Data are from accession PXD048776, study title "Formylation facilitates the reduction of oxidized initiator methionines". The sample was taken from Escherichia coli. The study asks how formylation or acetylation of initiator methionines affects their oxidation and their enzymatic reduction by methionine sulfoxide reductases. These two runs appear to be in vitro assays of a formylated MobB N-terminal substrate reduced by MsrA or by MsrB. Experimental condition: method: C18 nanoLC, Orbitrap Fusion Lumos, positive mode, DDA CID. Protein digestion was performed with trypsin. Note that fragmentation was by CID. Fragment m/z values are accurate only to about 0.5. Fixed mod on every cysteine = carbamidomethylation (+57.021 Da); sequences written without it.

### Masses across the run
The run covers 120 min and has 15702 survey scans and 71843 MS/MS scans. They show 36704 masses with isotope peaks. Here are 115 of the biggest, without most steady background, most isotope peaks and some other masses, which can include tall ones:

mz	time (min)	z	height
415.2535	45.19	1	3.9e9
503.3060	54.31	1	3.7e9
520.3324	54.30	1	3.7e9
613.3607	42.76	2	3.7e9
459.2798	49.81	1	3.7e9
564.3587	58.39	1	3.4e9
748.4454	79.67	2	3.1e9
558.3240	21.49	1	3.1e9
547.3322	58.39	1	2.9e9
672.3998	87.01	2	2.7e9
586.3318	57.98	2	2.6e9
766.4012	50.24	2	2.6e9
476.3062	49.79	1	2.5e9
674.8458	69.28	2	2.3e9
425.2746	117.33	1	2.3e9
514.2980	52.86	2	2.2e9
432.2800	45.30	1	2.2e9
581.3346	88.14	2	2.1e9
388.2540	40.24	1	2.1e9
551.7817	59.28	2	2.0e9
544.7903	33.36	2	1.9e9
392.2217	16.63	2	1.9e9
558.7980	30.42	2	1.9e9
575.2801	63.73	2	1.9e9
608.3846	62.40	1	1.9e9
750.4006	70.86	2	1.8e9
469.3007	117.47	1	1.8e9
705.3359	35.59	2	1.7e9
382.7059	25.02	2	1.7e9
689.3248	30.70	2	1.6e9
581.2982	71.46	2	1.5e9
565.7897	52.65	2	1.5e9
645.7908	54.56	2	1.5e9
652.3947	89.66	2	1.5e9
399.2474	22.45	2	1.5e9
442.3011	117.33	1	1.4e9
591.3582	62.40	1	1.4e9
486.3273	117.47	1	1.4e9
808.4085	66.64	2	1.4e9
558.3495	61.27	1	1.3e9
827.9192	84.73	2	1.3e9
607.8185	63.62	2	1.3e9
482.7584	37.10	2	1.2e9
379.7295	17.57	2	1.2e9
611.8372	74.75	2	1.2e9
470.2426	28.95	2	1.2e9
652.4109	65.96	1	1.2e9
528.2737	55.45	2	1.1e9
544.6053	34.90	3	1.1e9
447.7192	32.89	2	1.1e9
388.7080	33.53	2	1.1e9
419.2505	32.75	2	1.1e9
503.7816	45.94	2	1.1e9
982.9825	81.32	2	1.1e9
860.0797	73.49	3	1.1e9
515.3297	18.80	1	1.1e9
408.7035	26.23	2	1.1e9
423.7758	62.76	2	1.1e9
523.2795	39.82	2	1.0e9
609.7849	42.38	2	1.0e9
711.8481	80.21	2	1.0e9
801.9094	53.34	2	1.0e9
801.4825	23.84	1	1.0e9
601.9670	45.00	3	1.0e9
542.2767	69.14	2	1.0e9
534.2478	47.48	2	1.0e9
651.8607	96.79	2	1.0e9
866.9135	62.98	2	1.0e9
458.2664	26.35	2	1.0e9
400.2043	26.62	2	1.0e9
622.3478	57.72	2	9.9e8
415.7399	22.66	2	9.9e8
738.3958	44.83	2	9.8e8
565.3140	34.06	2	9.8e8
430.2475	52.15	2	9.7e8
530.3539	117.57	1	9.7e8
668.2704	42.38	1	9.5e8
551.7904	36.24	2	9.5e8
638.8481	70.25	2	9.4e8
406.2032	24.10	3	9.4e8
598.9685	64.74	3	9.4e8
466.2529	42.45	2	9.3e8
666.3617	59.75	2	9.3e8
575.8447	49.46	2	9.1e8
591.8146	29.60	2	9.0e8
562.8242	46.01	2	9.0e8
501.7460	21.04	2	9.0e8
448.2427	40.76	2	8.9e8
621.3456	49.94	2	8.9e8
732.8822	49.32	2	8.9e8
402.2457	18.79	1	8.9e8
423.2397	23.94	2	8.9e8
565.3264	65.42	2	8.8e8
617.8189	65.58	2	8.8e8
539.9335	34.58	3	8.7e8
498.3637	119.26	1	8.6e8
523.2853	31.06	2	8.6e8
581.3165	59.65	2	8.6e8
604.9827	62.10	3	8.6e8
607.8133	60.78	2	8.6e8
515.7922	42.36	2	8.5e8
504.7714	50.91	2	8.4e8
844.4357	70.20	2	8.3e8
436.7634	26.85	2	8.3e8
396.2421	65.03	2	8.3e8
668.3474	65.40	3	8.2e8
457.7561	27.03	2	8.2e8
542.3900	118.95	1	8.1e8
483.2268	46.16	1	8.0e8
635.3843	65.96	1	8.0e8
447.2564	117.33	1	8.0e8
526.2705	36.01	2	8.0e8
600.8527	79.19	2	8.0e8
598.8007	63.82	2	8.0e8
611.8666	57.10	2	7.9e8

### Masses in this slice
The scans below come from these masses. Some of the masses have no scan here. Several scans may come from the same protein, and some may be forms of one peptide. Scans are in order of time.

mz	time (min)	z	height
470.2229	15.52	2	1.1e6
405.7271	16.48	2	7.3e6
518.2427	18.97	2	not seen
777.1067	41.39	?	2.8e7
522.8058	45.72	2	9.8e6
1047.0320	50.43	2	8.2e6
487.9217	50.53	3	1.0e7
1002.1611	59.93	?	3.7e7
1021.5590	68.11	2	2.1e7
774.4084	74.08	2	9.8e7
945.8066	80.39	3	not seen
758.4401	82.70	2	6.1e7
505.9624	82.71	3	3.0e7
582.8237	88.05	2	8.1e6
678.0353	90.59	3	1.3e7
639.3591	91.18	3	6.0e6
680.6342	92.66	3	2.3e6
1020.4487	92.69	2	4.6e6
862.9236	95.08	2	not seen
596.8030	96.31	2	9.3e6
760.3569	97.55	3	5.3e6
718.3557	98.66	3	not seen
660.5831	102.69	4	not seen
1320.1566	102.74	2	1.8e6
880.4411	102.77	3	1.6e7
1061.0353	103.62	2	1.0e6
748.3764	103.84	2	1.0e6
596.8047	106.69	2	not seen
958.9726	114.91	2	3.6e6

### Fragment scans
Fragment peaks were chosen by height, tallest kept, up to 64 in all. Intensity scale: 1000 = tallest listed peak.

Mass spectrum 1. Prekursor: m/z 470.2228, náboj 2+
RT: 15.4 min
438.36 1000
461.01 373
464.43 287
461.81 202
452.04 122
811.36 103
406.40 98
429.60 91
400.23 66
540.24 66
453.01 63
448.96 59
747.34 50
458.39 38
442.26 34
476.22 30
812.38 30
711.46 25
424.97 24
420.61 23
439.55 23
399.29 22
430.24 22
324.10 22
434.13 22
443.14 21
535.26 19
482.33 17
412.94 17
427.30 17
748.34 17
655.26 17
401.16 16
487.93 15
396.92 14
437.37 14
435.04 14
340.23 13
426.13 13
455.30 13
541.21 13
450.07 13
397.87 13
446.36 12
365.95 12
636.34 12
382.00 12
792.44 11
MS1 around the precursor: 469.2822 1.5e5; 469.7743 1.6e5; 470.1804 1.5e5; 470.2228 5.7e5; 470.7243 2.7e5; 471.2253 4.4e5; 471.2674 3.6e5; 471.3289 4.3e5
Labelled peaks:
540.24,y4
811.36,y7
406.40,y7^2
400.23,b4
747.34,b7-H2O
461.01,precursor-H2O^2
401.16,b4 isotope
541.21,y4 isotope
812.38,y7 isotope
Rank 1: KGVDM[+15.9949]AM[+15.9949]R (prob. 90%)
From: Bifunctional protein PutA (putA, P09546)

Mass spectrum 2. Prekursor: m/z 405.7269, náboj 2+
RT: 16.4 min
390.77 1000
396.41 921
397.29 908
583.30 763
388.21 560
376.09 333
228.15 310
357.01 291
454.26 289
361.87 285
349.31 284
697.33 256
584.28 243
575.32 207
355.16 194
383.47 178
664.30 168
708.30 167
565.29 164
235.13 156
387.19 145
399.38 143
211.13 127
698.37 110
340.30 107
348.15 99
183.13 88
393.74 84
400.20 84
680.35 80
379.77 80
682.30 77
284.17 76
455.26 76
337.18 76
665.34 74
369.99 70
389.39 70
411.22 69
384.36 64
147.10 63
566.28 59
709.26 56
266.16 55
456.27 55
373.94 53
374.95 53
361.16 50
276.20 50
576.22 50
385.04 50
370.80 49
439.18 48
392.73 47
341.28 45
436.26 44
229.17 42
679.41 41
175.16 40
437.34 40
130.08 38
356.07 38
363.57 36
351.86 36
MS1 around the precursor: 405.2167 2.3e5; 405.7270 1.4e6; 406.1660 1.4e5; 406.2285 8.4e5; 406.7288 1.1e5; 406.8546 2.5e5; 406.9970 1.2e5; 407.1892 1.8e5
Labelled peaks:
147.10,y1
284.17,y2
355.16,y3
454.26,y4
583.30,y5
697.33,y6
349.31,y6^2
228.15,b2
357.01,b3
664.30,b6
130.08,y1-NH3
266.16,y2-H2O
337.18,y3-H2O
436.26,y4-H2O
565.29,y5-H2O
679.41,y6-H2O
680.35,y6-NH3
211.13,b2-NH3
439.18,b4-NH3
396.41,precursor-H2O^2
356.07,y3 isotope
455.26,y4 isotope
584.28,y5 isotope
665.34,b6 isotope
698.37,y6 isotope
Rank 1: LNEVAHK (prob. 99%)
From: Phosphodiesterase YfcE (yfcE, P67097)

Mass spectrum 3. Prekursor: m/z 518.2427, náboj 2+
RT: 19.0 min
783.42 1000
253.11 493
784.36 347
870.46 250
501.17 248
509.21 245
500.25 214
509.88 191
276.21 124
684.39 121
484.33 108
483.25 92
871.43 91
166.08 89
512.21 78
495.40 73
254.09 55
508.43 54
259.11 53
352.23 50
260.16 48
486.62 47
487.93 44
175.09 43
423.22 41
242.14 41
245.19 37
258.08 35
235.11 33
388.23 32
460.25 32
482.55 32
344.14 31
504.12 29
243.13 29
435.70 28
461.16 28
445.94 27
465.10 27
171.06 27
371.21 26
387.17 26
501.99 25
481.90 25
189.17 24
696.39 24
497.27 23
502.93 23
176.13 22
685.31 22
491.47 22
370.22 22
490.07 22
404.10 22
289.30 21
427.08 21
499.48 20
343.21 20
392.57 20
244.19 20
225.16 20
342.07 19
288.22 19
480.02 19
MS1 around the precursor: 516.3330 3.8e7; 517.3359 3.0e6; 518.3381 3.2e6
Labelled peaks:
166.08,y1
253.11,y2
352.23,y3
423.22,y4
484.33,b4
684.39,b6
783.42,b7
870.46,b8
235.11,y2-H2O
509.21,precursor-H2O^2
685.31,b6 isotope
784.36,b7 isotope
871.43,b8 isotope
Rank 1: RPETEAVSM[+15.9949] (prob. 99%)
From: Bifunctional protein PutA (putA, P09546)

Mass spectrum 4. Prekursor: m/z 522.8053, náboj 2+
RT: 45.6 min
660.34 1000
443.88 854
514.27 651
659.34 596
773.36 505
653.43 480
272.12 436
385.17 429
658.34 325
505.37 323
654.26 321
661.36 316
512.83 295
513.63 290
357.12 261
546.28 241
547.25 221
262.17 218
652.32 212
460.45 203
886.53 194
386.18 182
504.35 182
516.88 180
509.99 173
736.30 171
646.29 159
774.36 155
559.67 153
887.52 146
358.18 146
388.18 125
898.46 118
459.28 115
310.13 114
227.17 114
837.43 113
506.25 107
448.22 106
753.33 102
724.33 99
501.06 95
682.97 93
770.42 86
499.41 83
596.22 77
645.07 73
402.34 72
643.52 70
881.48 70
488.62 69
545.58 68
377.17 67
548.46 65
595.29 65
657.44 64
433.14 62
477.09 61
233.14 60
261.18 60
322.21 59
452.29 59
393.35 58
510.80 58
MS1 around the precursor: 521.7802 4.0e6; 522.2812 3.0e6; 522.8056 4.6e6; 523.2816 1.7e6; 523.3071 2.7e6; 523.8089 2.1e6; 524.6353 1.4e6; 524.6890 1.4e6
Labelled peaks:
388.18,y3
459.28,y4
546.28,y5
660.34,y6
773.36,y7
886.53,y8
443.88,y8^2
272.12,b3
385.17,b4
657.44,b7
770.42,b8
898.46,b9
753.33,b8-NH3
881.48,b9-NH3
357.12,a4
661.36,y6 isotope
774.36,y7 isotope
Rank 1: SALLNSALQK (prob. 99%)
From: Bifunctional protein PutA (putA, P09546)

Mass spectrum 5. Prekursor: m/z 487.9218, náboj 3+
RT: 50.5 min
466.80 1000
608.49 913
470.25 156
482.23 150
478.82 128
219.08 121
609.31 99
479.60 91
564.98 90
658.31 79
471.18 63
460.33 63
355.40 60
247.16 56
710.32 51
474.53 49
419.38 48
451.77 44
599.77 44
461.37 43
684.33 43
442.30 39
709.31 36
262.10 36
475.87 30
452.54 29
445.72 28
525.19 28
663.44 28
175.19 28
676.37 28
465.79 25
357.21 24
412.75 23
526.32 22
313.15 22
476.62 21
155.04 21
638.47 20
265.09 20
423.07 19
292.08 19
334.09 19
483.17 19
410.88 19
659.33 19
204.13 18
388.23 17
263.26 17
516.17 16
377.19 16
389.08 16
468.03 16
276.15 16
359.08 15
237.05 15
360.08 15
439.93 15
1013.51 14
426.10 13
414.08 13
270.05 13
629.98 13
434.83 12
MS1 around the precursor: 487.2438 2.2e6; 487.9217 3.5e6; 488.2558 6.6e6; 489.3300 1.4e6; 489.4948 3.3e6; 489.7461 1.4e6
Labelled peaks:
525.19,y5
638.47,y6
709.31,y7
355.40,y7^2
419.38,y8^2
564.98,y10^2
608.49,y11^2
247.16,b2
412.75,b7^2
460.33,b8-H2O^2
219.08,a2
482.23,precursor-H2O^3
Rank 1: M[+15.9949]VSYQQAIHAIGK (prob. 99%)
From: Bifunctional protein PutA (putA, P09546)

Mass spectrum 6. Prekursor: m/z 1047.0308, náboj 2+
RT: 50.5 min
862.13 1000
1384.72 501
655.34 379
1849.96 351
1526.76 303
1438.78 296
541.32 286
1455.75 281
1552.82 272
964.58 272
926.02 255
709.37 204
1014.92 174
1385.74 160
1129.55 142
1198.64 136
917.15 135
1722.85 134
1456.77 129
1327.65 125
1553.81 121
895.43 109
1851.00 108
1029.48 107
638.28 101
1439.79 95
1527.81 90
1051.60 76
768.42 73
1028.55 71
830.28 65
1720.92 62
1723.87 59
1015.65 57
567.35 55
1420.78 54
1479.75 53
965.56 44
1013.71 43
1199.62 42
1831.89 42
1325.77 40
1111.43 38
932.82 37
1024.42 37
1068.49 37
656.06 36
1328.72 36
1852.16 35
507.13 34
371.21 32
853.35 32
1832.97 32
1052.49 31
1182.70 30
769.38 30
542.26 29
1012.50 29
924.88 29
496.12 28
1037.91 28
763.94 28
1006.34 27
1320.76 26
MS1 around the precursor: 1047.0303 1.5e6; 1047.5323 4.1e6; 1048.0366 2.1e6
Labelled peaks:
541.32,y5
655.34,y6
768.42,y7
964.58,y9
1051.60,y10
1198.64,y11
1327.65,y12
1384.72,y13
1455.75,y14
1526.76,y15
763.94,y15^2
1722.85,y17
862.13,y17^2
1851.00,y18
926.02,y18^2
371.21,b3
567.35,b5
638.28,b6
709.37,b7
895.43,b9
1129.55,b11
1325.77,b13
1438.78,b14
1552.82,b15
1720.92,b17
1849.96,b18
917.15,y18-H2O^2
1024.42,b10-H2O
1111.43,b11-H2O
1420.78,b14-H2O
1831.89,b18-H2O
542.26,y5 isotope
769.38,y7 isotope
965.56,y9 isotope
1052.49,y10 isotope
1199.62,y11 isotope
1328.72,y12 isotope
1385.74,y13 isotope
1439.79,b14 isotope
1456.77,y14 isotope
1527.81,y15 isotope
1553.81,b15 isotope
1723.87,y17 isotope
1852.16,y18 isotope
Rank 1: LEQPVAAGEM[+15.9949]SPVINPAEPK (prob. 99%)
From: Bifunctional protein PutA (putA, P09546)

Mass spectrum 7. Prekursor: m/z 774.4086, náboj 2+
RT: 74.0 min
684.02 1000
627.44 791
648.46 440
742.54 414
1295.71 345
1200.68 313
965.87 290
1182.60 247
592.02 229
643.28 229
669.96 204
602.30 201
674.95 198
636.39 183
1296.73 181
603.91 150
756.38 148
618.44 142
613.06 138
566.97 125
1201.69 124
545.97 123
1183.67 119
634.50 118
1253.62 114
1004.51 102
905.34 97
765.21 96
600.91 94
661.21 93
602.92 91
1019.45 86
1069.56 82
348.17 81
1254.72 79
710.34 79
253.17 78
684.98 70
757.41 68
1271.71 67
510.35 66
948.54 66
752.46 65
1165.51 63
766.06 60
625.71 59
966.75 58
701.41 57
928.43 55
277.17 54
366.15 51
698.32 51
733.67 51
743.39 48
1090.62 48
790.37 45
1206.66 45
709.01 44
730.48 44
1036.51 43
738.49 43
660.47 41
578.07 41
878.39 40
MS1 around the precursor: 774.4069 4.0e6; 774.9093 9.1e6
Labelled peaks:
253.17,y2
366.15,y3
1004.51,y9
1200.68,y11
600.91,y11^2
1271.71,y12
636.39,y12^2
277.17,b2
348.17,b3
1069.56,b10
1182.60,b11
1295.71,b12
648.46,b12^2
684.02,b13^2
1253.62,y12-H2O
627.44,y12-H2O^2
592.02,b11^2 or y11-H2O^2
765.21,precursor-H2O^2
1183.67,b11 isotope
1201.69,y11 isotope
1254.72,y12-H2O isotope
1296.73,b12 isotope
Rank 1: IYAPVGTHETLLAY (prob. 99%)
From: Bifunctional protein PutA (putA, P09546)

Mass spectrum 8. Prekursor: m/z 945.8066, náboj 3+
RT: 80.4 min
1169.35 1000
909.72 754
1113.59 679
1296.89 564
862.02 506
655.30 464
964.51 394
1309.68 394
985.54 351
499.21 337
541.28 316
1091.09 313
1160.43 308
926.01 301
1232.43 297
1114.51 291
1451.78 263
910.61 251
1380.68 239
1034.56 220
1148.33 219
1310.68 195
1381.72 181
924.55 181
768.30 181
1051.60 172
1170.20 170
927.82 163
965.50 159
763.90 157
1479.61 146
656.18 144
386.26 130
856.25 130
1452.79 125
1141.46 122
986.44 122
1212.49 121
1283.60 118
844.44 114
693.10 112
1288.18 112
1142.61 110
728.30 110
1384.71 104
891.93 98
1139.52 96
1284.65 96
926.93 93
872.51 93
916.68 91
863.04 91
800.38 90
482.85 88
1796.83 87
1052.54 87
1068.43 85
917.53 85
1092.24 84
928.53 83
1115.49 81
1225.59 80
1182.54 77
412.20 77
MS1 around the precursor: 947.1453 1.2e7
Relative to scan 6, this peptide measures about 742.35 Da heavier. Shared peaks include that scan's y6, y7, y9, y10, y13, y15^2, y17^2 and y18^2. Shifted by that mass: scan 6's b3 to 1113.59 (b9 here), b5 to 1309.68 (b11 here), b6 to 1380.68 (b12 here), b7 to 1451.78 (b13 here).
Labelled peaks:
541.28,y5
655.30,y6
768.30,y7
964.51,y9
482.85,y9^2
1051.60,y10
1384.71,y13
693.10,y13^2
728.30,y14^2
763.90,y15^2
862.02,y17^2
926.01,y18^2
1169.35,y22^2
1225.59,y23^2
386.26,b3
499.21,b4
1113.59,b9
1309.68,b11
1380.68,b12
1451.78,b13
1091.09,b20^2
1148.33,b21^2
1232.43,b23^2
1296.89,b24^2
1182.54,a10
1034.56,b19^2 or y10-NH3
656.18,y6 isotope
965.50,y9 isotope
1052.54,y10 isotope
1114.51,b9 isotope
1310.68,b11 isotope
1381.72,b12 isotope
1452.79,b13 isotope
Rank 1: WQALPM[+15.9949]LEQPVAAGEM[+15.9949]SPVINPAEPK (prob. 99%)
From: Bifunctional protein PutA (putA, P09546)

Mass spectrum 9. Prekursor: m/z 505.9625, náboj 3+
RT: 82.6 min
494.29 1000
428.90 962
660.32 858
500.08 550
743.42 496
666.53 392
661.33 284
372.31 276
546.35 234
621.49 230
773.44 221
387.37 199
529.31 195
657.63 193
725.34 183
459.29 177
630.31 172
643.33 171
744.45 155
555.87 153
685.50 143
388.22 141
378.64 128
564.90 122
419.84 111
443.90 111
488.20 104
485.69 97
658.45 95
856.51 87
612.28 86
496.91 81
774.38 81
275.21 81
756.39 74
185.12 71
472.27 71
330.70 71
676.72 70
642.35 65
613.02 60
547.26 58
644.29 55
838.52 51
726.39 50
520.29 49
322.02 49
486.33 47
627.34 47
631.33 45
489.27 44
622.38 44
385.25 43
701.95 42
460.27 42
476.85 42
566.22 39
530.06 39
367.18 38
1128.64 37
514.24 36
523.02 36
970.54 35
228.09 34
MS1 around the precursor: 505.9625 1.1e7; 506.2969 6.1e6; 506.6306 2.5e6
Relative to scan 4, the neutral mass is about 471.27 Da heavier. Shared peaks include scan 4's y3, y4, y5, y6, y7 and y8^2. Shifted by that mass: that scan's b3 to 743.42 (b8 here), b4 to 856.51 (b9 here), b7 to 1128.64 (b12 here).
Labelled peaks:
275.21,y2
388.22,y3
459.29,y4
546.35,y5
660.32,y6
330.70,y6^2
773.44,y7
387.37,y7^2
443.90,y8^2
523.02,y10^2
566.22,y11^2
666.53,y13^2
701.95,y14^2
185.12,b2
385.25,b4
472.27,b5
630.31,b7
743.42,b8
372.31,b8^2
856.51,b9
428.90,b9^2
970.54,b10
485.69,b10^2
1128.64,b12
564.90,b12^2
621.49,b13^2
685.50,b14^2
642.35,y6-H2O
643.33,y6-NH3
756.39,y7-NH3
367.18,b4-H2O
838.52,b9-H2O
419.84,b9-H2O^2
476.85,b10-H2O^2
520.29,b11-H2O^2
555.87,b12-H2O^2
529.31,b11^2 or y5-NH3
612.28,b7-H2O or b13-H2O^2
500.08,precursor-H2O^3
460.27,y4 isotope
547.26,y5 isotope
631.33,b7 isotope
644.29,y6-NH3 isotope
661.33,y6 isotope
744.45,b8 isotope
774.38,y7 isotope
Rank 1: LASLSSALLNSALQK (prob. 99%)
From: Bifunctional protein PutA (putA, P09546)

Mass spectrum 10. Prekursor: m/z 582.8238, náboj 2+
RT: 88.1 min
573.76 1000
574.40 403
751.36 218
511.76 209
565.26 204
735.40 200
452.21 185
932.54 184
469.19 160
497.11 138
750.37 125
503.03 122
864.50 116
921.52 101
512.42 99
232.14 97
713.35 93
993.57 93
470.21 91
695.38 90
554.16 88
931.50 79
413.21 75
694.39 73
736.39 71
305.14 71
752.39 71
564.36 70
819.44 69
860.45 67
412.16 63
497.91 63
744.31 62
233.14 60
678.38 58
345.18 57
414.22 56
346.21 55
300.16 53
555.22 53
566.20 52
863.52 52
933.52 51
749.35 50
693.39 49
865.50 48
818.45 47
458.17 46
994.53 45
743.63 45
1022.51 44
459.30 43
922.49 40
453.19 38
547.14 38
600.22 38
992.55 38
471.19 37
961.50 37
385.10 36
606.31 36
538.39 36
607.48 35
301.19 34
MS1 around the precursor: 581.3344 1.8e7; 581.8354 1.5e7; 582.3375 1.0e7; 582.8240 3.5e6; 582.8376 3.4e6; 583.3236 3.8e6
Labelled peaks:
305.14,y3
452.21,y4
565.26,y5
678.38,y6
735.40,y7
921.52,y8
1022.51,y9
511.76,y9^2
600.22,b6
713.35,b7
860.45,b8
961.50,b9
412.16,b4-H2O
469.19,b5-H2O
695.38,b7-H2O
573.76,precursor-H2O^2
453.19,y4 isotope
566.20,y5 isotope
736.39,y7 isotope
922.49,y8 isotope
Rank 1: AATWGLLFTGK (prob. 99%)
From: Bifunctional protein PutA (putA, P09546)

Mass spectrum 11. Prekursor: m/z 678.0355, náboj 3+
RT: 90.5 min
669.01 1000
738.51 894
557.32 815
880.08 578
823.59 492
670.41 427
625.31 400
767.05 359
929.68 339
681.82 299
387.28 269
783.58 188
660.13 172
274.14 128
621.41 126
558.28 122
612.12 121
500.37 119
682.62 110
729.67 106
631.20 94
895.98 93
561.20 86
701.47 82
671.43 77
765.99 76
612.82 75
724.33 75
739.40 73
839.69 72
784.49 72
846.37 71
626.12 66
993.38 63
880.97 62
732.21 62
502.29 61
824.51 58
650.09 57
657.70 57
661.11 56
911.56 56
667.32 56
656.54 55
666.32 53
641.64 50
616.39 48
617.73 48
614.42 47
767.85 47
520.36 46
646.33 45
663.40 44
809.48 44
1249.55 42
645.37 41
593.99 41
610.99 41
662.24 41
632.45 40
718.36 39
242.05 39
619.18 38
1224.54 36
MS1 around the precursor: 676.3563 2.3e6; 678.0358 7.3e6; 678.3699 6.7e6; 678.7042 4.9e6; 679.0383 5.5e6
Labelled peaks:
274.14,y2
387.28,y3
500.37,y4
557.32,y5
670.41,y6
783.58,y7
911.56,y8
520.36,y9^2
593.99,y10^2
701.47,y12^2
765.99,y13^2
839.69,y14^2
895.98,y15^2
242.05,b3
502.29,b5
631.20,b6
718.36,b7
846.37,b8
993.38,b9
561.20,b10^2
1249.55,b11
625.31,b11^2
681.82,b12^2
738.51,b13^2
767.05,b14^2
823.59,b15^2
880.08,b16^2
929.68,b17^2
558.28,y5 isotope
671.43,y6 isotope
784.49,y7 isotope
Rank 1: AAVLM[+15.9949]ESQM[+15.9949]QQLIGILVR (prob. 99%)
From: Bifunctional protein PutA (putA, P09546)

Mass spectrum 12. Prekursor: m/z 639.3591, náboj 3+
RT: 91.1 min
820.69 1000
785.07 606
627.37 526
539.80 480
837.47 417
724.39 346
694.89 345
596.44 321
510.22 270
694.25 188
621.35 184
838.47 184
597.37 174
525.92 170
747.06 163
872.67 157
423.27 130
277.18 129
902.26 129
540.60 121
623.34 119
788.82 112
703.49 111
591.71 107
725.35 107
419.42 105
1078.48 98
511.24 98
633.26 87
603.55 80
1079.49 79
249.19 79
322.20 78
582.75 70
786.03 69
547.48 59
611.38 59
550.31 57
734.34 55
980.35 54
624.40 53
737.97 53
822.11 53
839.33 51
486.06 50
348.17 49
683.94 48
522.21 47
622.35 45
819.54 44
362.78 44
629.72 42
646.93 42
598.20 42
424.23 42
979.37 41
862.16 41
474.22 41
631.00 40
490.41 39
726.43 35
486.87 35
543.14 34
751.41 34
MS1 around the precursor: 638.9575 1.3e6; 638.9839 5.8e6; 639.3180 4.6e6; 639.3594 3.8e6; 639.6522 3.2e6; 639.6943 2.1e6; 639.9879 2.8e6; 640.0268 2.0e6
Against scan 7, this peptide measures about 368.25 Da heavier. The peaks in common include that scan's b2, b3 and b13^2. Shifted by that mass, divided by the ion's charge: scan 7's y2 to 621.35 (y5 here), y3 to 734.34 (y6 here), y11^2 to 785.07 (y14^2 here), y12^2 to 820.69 (y15^2 here).
Labelled peaks:
550.31,y4
621.35,y5
734.34,y6
539.80,y9^2
785.07,y14^2
820.69,y15^2
902.26,y16^2
277.18,b2
348.17,b3
591.71,b11^2
683.94,b13^2
822.11,b15^2
249.19,a2
622.35,y5 isotope
Rank 1: IYAPVGTHETLLAYLVR (prob. 99%)
From: Bifunctional protein PutA (putA, P09546)

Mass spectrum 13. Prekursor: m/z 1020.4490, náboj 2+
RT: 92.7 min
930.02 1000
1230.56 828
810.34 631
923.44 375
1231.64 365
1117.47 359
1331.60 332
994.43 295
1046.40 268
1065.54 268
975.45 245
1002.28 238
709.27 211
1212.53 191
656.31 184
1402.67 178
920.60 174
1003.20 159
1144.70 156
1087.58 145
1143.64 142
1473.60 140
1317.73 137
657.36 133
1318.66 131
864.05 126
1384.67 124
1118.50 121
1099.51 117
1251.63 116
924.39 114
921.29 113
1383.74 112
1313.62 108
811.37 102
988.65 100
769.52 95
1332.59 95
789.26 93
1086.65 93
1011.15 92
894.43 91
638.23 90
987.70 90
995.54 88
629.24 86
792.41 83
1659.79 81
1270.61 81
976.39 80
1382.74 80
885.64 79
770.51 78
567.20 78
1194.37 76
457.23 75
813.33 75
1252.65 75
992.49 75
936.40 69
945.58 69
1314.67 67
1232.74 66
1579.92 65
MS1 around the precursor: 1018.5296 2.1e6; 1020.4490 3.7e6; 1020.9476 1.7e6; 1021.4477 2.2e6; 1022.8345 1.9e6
Labelled peaks:
567.20,y5
638.23,y6
709.27,y7
810.34,y8
923.44,y9
994.43,y10
1065.54,y11
1251.63,y13
789.26,b6
975.45,b8
1046.40,b9
1117.47,b10
1230.56,b11
1331.60,b12
1402.67,b13
1473.60,b14
1659.79,b16
792.41,y8-H2O
1099.51,b10-H2O
1212.53,b11-H2O
1313.62,b12-H2O
1384.67,b13-H2O
811.37,y8 isotope
924.39,y9 isotope
976.39,b8 isotope
995.54,y10 isotope
1118.50,b10 isotope
1231.64,b11 isotope
1252.65,y13 isotope
1314.67,b12-H2O isotope
1332.59,b12 isotope
Rank 1: YSYDM[+15.9949]LGEAALTAADAQAY (prob. 99%)
From: Bifunctional protein PutA (putA, P09546)

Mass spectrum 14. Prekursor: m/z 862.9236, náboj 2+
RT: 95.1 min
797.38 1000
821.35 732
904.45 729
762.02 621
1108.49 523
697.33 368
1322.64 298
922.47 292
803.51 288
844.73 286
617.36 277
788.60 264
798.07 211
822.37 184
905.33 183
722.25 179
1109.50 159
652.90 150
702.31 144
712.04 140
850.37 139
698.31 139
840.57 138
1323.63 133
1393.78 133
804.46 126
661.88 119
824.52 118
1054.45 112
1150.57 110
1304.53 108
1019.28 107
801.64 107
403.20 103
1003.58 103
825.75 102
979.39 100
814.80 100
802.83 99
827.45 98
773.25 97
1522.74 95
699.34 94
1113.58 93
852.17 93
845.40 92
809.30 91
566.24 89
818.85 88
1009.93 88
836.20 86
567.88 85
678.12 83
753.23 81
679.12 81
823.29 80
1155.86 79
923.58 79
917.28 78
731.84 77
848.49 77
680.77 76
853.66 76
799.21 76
Labelled peaks:
403.20,y4
617.36,y6
803.51,y8
904.45,y9
1003.58,y10
1150.57,y11
722.25,b6
821.35,b7
922.47,b8
979.39,b9
1108.49,b10
1322.64,b12
1393.78,b13
1522.74,b14
1304.53,b12-H2O
822.37,b7 isotope
905.33,y9 isotope
923.58,b8 isotope
1109.50,b10 isotope
1323.63,b12 isotope
Rank 1: LM[+15.9949]GEQFVTGETIAEAL (prob. 99%)
From: Bifunctional protein PutA (putA, P09546)

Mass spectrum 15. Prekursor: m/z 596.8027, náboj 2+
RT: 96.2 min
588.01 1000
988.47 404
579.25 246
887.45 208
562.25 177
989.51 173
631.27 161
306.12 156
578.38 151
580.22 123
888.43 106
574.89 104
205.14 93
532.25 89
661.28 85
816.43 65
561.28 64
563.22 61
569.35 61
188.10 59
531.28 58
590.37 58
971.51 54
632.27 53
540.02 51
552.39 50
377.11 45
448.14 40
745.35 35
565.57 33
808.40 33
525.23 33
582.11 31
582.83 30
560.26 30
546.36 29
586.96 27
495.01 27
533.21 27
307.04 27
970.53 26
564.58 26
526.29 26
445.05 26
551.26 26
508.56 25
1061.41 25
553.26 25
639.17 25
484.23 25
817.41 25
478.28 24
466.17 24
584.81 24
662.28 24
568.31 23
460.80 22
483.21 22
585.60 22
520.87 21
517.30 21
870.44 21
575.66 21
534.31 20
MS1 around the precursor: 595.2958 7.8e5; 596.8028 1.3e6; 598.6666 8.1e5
Labelled peaks:
205.14,y1
306.12,y2
377.11,y3
448.14,y4
562.25,y5
661.28,y6
808.40,y7
532.25,b5
631.27,b6
745.35,b7
816.43,b8
887.45,b9
988.47,b10
870.44,b9-NH3
970.53,b10-H2O
971.51,b10-NH3
588.01,precursor-H2O^2
533.21,b5 isotope
563.22,y5 isotope
632.27,b6 isotope
662.28,y6 isotope
817.41,b8 isotope
888.43,b9 isotope
989.51,b10 isotope
Rank 1: SPSLFVNAATW (prob. 99%)
From: Bifunctional protein PutA (putA, P09546)

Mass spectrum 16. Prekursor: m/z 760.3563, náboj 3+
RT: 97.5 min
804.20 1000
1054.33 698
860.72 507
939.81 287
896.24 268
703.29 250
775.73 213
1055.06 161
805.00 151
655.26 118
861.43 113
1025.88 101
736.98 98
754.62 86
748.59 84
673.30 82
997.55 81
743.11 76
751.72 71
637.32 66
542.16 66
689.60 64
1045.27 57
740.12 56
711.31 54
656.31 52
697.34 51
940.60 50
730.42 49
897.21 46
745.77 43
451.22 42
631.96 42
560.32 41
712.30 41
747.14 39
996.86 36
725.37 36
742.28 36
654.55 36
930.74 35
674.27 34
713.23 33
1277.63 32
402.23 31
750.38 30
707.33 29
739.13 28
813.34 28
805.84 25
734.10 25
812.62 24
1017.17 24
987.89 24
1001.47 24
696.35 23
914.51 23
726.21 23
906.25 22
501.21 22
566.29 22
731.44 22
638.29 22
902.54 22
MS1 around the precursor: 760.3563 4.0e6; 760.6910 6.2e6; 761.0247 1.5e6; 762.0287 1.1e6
Labelled peaks:
451.22,y3
566.29,y4
637.32,y5
750.38,y6
775.73,y13^2
804.20,y14^2
860.72,y15^2
896.24,y16^2
939.81,y17^2
1025.88,y19^2
1054.33,y20^2
703.29,y20^3
736.98,y21^3
402.23,b5
560.32,b7
673.30,b8
730.42,b9
902.54,b11
655.26,b8-H2O
754.62,precursor-H2O^3
638.29,y5 isotope
656.31,b8-H2O isotope
674.27,b8 isotope
731.44,b9 isotope
Rank 1: ATGGDSALGGDDFDHLLADYIR (prob. 99%)
From: Chaperone protein HscA (hscA, P0A6Z2)

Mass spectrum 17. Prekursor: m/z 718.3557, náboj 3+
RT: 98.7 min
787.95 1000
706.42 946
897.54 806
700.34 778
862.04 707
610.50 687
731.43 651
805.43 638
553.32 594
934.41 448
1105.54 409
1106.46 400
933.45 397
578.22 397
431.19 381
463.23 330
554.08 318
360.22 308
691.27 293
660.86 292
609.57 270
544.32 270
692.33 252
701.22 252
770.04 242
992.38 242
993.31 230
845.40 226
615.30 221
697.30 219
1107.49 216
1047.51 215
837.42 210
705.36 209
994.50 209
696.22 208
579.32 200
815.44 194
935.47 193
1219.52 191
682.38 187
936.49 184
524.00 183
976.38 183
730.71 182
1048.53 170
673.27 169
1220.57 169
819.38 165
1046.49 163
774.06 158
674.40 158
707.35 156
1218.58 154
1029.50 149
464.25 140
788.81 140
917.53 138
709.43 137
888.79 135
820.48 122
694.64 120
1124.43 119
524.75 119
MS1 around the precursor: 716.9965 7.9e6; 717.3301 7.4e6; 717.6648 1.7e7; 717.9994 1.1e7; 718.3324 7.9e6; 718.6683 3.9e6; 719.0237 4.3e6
Labelled peaks: no assignments
Rank 1: no peptide assigned

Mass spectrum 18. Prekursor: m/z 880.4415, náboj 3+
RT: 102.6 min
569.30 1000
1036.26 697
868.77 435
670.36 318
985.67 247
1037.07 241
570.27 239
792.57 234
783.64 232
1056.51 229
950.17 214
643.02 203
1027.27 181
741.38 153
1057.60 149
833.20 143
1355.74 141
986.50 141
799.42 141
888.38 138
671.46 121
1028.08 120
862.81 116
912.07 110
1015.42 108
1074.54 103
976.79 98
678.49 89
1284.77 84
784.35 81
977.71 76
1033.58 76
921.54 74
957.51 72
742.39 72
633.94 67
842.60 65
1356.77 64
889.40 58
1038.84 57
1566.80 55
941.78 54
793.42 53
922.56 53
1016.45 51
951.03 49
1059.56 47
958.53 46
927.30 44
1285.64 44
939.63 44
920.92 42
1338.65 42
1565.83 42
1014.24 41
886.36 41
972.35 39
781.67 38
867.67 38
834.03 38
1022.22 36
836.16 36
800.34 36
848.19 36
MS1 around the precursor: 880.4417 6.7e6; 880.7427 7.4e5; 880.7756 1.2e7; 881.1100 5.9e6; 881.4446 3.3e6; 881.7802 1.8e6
Labelled peaks:
569.30,y5
741.38,y7
888.38,y8
1074.54,y9
1284.77,y11
792.57,y14^2
920.92,y17^2
799.42,b7
886.36,b8
957.51,b9
1056.51,b10
1565.83,b15
950.17,b17^2
1036.26,b19^2
1566.80,y14-NH3
912.07,y17-H2O^2
1027.27,b19-H2O^2
643.02,b12^2 or y11^2
670.36,y6 or b6
678.49,y12^2 or b13^2
783.64,b15^2 or y14-H2O^2
985.67,y18^2 or b18^2
1355.74,y12 or b13
570.27,y5 isotope
742.39,y7 isotope
800.34,b7 isotope
889.40,y8 isotope
958.53,b9 isotope
1057.60,b10 isotope
1285.64,y11 isotope
Rank 1: EVEQALESAVNNAPIWFATPPAER (prob. 90%)
From: Bifunctional protein PutA (putA, P09546)

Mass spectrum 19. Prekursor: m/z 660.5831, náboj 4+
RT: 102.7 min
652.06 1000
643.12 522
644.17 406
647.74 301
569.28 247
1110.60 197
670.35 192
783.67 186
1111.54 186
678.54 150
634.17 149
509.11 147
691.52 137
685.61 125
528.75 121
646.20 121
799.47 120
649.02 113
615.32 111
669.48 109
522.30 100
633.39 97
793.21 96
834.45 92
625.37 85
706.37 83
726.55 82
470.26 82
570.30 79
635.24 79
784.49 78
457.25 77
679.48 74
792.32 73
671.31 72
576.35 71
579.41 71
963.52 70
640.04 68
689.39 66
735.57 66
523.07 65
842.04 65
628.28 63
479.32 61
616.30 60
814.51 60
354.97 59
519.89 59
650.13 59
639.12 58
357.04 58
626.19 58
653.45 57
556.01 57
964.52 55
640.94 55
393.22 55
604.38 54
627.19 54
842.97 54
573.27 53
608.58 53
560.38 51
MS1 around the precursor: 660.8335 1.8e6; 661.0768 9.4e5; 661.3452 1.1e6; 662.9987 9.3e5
Same neutral mass as scan 18, at another charge and at about the same time. Shared peaks include that scan's b7, y5 and y14^2.
Labelled peaks:
569.28,y5
735.57,y13^2
792.32,y14^2
842.04,y15^2
799.47,b7
643.12,b12^2 or y11^2
669.48,b13-H2O^2 or y12-H2O^2
670.35,y6 or b6
678.54,y12^2 or b13^2
783.67,b15^2 or y14-H2O^2
570.30,y5 isotope
Rank 1: EVEQALESAVNNAPIWFATPPAER (prob. 90%)
From: Bifunctional protein PutA (putA, P09546)

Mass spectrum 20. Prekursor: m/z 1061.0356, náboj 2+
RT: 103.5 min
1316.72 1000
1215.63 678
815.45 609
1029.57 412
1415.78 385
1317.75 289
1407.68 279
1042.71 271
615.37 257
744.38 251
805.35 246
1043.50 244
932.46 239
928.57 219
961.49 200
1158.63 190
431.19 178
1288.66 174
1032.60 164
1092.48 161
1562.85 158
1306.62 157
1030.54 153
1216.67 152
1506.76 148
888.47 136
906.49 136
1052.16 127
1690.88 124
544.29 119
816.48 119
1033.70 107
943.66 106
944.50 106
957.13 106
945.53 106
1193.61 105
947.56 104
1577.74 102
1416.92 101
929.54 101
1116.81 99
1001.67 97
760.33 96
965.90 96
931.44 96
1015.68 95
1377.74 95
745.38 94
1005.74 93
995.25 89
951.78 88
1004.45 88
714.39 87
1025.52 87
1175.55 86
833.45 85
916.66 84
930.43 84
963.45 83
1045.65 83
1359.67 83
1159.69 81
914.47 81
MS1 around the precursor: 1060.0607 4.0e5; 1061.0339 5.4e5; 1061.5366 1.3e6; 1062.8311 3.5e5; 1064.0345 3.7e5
Labelled peaks:
544.29,y5
615.37,y6
744.38,y7
815.45,y8
928.57,y9
1029.57,y10
1158.63,y11
1215.63,y12
1316.72,y13
1415.78,y14
1562.85,y15
1004.45,y19^2
805.35,b7
906.49,b8
963.45,b9
1092.48,b10
1193.61,b11
1306.62,b12
1377.74,b13
1506.76,b14
1577.74,b15
888.47,b8-H2O
1175.55,b11-H2O
1288.66,b12-H2O
1359.67,b13-H2O
431.19,b4 or y4
1690.88,y16 or b16
1052.16,precursor-H2O^2
745.38,y7 isotope
816.48,y8 isotope
929.54,y9 isotope
1030.54,y10 isotope
1159.69,y11 isotope
1216.67,y12 isotope
1317.75,y13 isotope
1416.92,y14 isotope
Rank 1: LMGEQFVTGETIAEALANAR (prob. 99%)
From: Bifunctional protein PutA (putA, P09546)

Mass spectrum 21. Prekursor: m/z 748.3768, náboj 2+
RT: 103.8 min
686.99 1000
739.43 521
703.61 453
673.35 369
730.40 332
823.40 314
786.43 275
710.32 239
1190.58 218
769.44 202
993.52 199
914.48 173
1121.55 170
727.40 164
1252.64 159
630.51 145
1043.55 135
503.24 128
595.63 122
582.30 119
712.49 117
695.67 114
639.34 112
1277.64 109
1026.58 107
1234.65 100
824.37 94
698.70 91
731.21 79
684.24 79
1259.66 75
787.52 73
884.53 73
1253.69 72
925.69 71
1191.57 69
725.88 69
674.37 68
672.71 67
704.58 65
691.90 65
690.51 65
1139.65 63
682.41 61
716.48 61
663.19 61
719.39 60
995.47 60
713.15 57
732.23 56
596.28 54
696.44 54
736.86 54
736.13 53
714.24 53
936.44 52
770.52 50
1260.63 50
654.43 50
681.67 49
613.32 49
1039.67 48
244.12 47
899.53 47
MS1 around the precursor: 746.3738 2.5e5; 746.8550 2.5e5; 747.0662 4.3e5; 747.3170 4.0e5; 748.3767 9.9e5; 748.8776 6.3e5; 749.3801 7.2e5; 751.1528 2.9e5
Labelled peaks:
582.30,y5
710.32,y6
823.40,y7
936.44,y8
993.52,y9
1121.55,y10
503.24,b5
673.35,b7
786.43,b8
914.48,b9
1043.55,b10
1190.58,b11
1277.64,b12
769.44,b8-NH3
1026.58,b10-NH3
1259.66,b12-H2O
739.43,precursor-H2O^2
674.37,b7 isotope
770.52,b8-NH3 isotope
787.52,b8 isotope
824.37,y7 isotope
1191.57,b11 isotope
Rank 1: AGM[+15.9949]VQGLLQEFSLS (prob. 99%)
From: Bifunctional protein PutA (putA, P09546)

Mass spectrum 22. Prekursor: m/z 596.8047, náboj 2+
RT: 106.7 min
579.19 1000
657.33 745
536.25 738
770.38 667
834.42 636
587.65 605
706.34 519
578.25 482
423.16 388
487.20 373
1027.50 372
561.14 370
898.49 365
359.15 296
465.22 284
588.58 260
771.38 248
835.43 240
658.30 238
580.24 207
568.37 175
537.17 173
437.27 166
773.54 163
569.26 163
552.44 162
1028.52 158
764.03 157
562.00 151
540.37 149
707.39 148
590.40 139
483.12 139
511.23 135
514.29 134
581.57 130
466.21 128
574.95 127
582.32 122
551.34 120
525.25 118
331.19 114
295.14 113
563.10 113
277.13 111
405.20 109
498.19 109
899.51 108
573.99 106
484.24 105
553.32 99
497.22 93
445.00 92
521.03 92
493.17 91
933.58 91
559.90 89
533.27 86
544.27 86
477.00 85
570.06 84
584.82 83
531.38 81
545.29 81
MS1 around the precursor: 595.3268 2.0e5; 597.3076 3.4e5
Labelled peaks:
295.14,y2
423.16,y3
536.25,y4
706.34,y6
834.42,y7
933.58,y8
359.15,b4
487.20,b5
544.27,b6
657.33,b7
770.38,b8
898.49,b9
1027.50,b10
277.13,y2-H2O
405.20,y3-H2O
331.19,a4
587.65,precursor-H2O^2
537.17,y4 isotope
658.30,b7 isotope
707.39,y6 isotope
771.38,b8 isotope
835.43,y7 isotope
899.51,b9 isotope
1028.52,b10 isotope
Rank 1: AGMVQGLLQEF (prob. 99%)
From: Bifunctional protein PutA (putA, P09546)

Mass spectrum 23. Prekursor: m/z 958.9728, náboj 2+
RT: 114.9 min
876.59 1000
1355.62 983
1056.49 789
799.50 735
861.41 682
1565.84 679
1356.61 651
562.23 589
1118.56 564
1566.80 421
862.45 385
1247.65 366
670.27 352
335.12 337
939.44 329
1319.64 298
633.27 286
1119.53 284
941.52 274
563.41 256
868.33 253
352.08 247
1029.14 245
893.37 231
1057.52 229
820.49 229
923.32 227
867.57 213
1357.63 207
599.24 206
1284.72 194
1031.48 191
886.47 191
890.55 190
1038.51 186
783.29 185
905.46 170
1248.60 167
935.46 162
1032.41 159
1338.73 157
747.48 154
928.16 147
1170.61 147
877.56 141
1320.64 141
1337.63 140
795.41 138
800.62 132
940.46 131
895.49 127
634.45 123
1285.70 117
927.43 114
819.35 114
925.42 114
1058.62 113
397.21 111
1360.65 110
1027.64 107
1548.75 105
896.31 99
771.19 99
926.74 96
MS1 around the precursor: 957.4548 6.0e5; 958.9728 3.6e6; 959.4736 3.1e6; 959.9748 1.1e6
Against scan 18, the neutral mass is about 722.37 Da lighter. The peaks in common include scan 18's b7, b8, b10 and b15. Shifted by that mass: that scan's y9 to 352.08 (y2 here), y11 to 562.23 (y4 here).
Labelled peaks:
352.08,y2
562.23,y4
633.27,y5
747.48,y6
861.41,y7
1031.48,y9
1118.56,y10
1247.65,y11
1360.65,y12
670.27,b6
799.50,b7
886.47,b8
1056.49,b10
1170.61,b11
1284.72,b12
1355.62,b13
1565.84,b15
868.33,b8-H2O
939.44,b9-H2O
1038.51,b10-H2O
1337.63,b13-H2O
1338.73,b13-NH3
1548.75,b15-NH3
563.41,y4 isotope
634.45,y5 isotope
800.62,b7 isotope
862.45,y7 isotope
1032.41,y9 isotope
1057.52,b10 isotope
1119.53,y10 isotope
1248.60,y11 isotope
1285.70,b12 isotope
1356.61,b13 isotope
1566.80,b15 isotope
Rank 1: EVEQALESAVNNAPIWF (prob. 99%)
From: Bifunctional protein PutA (putA, P09546)

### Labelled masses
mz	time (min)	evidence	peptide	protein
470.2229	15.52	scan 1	KGVDM[+15.9949]AM[+15.9949]R	putA
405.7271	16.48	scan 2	LNEVAHK	yfcE
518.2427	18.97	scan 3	RPETEAVSM[+15.9949]	putA
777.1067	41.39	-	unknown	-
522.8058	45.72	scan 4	SALLNSALQK	putA
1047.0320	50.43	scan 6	LEQPVAAGEM[+15.9949]SPVINPAEPK	putA
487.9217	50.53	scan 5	M[+15.9949]VSYQQAIHAIGK	putA
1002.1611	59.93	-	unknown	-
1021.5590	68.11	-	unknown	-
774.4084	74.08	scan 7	IYAPVGTHETLLAY	putA
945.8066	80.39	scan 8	WQALPM[+15.9949]LEQPVAAGEM[+15.9949]SPVINPAEPK	putA
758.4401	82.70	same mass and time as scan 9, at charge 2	LASLSSALLNSALQK	putA
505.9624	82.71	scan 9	LASLSSALLNSALQK	putA
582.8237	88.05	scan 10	AATWGLLFTGK	putA
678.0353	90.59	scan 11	AAVLM[+15.9949]ESQM[+15.9949]QQLIGILVR	putA
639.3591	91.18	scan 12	IYAPVGTHETLLAYLVR	putA
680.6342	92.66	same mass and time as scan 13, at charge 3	YSYDM[+15.9949]LGEAALTAADAQAY	putA
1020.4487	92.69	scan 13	YSYDM[+15.9949]LGEAALTAADAQAY	putA
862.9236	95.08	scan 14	LM[+15.9949]GEQFVTGETIAEAL	putA
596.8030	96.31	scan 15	SPSLFVNAATW	putA
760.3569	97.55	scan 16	ATGGDSALGGDDFDHLLADYIR	hscA
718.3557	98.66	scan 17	unknown	-
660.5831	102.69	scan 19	EVEQALESAVNNAPIWFATPPAER	putA
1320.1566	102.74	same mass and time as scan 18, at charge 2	EVEQALESAVNNAPIWFATPPAER	putA
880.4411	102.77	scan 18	EVEQALESAVNNAPIWFATPPAER	putA
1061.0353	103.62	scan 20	LMGEQFVTGETIAEALANAR	putA
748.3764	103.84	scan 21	AGM[+15.9949]VQGLLQEFSLS	putA
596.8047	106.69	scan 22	AGMVQGLLQEF	putA
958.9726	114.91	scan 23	EVEQALESAVNNAPIWF	putA

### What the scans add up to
- Scans 1, 3, 4, 5, 6, 7, 8, 9, 10, 11, 12, 13, 14, 15, 18, 19, 20, 21, 22 and 23: 19 peptides of Bifunctional protein PutA (putA, P09546). These scans cover residues 101-109, 145-158, 201-218, 246-273, 282-313, 539-555, 630-670, 683-706 and 713-730 of its 1320 residues.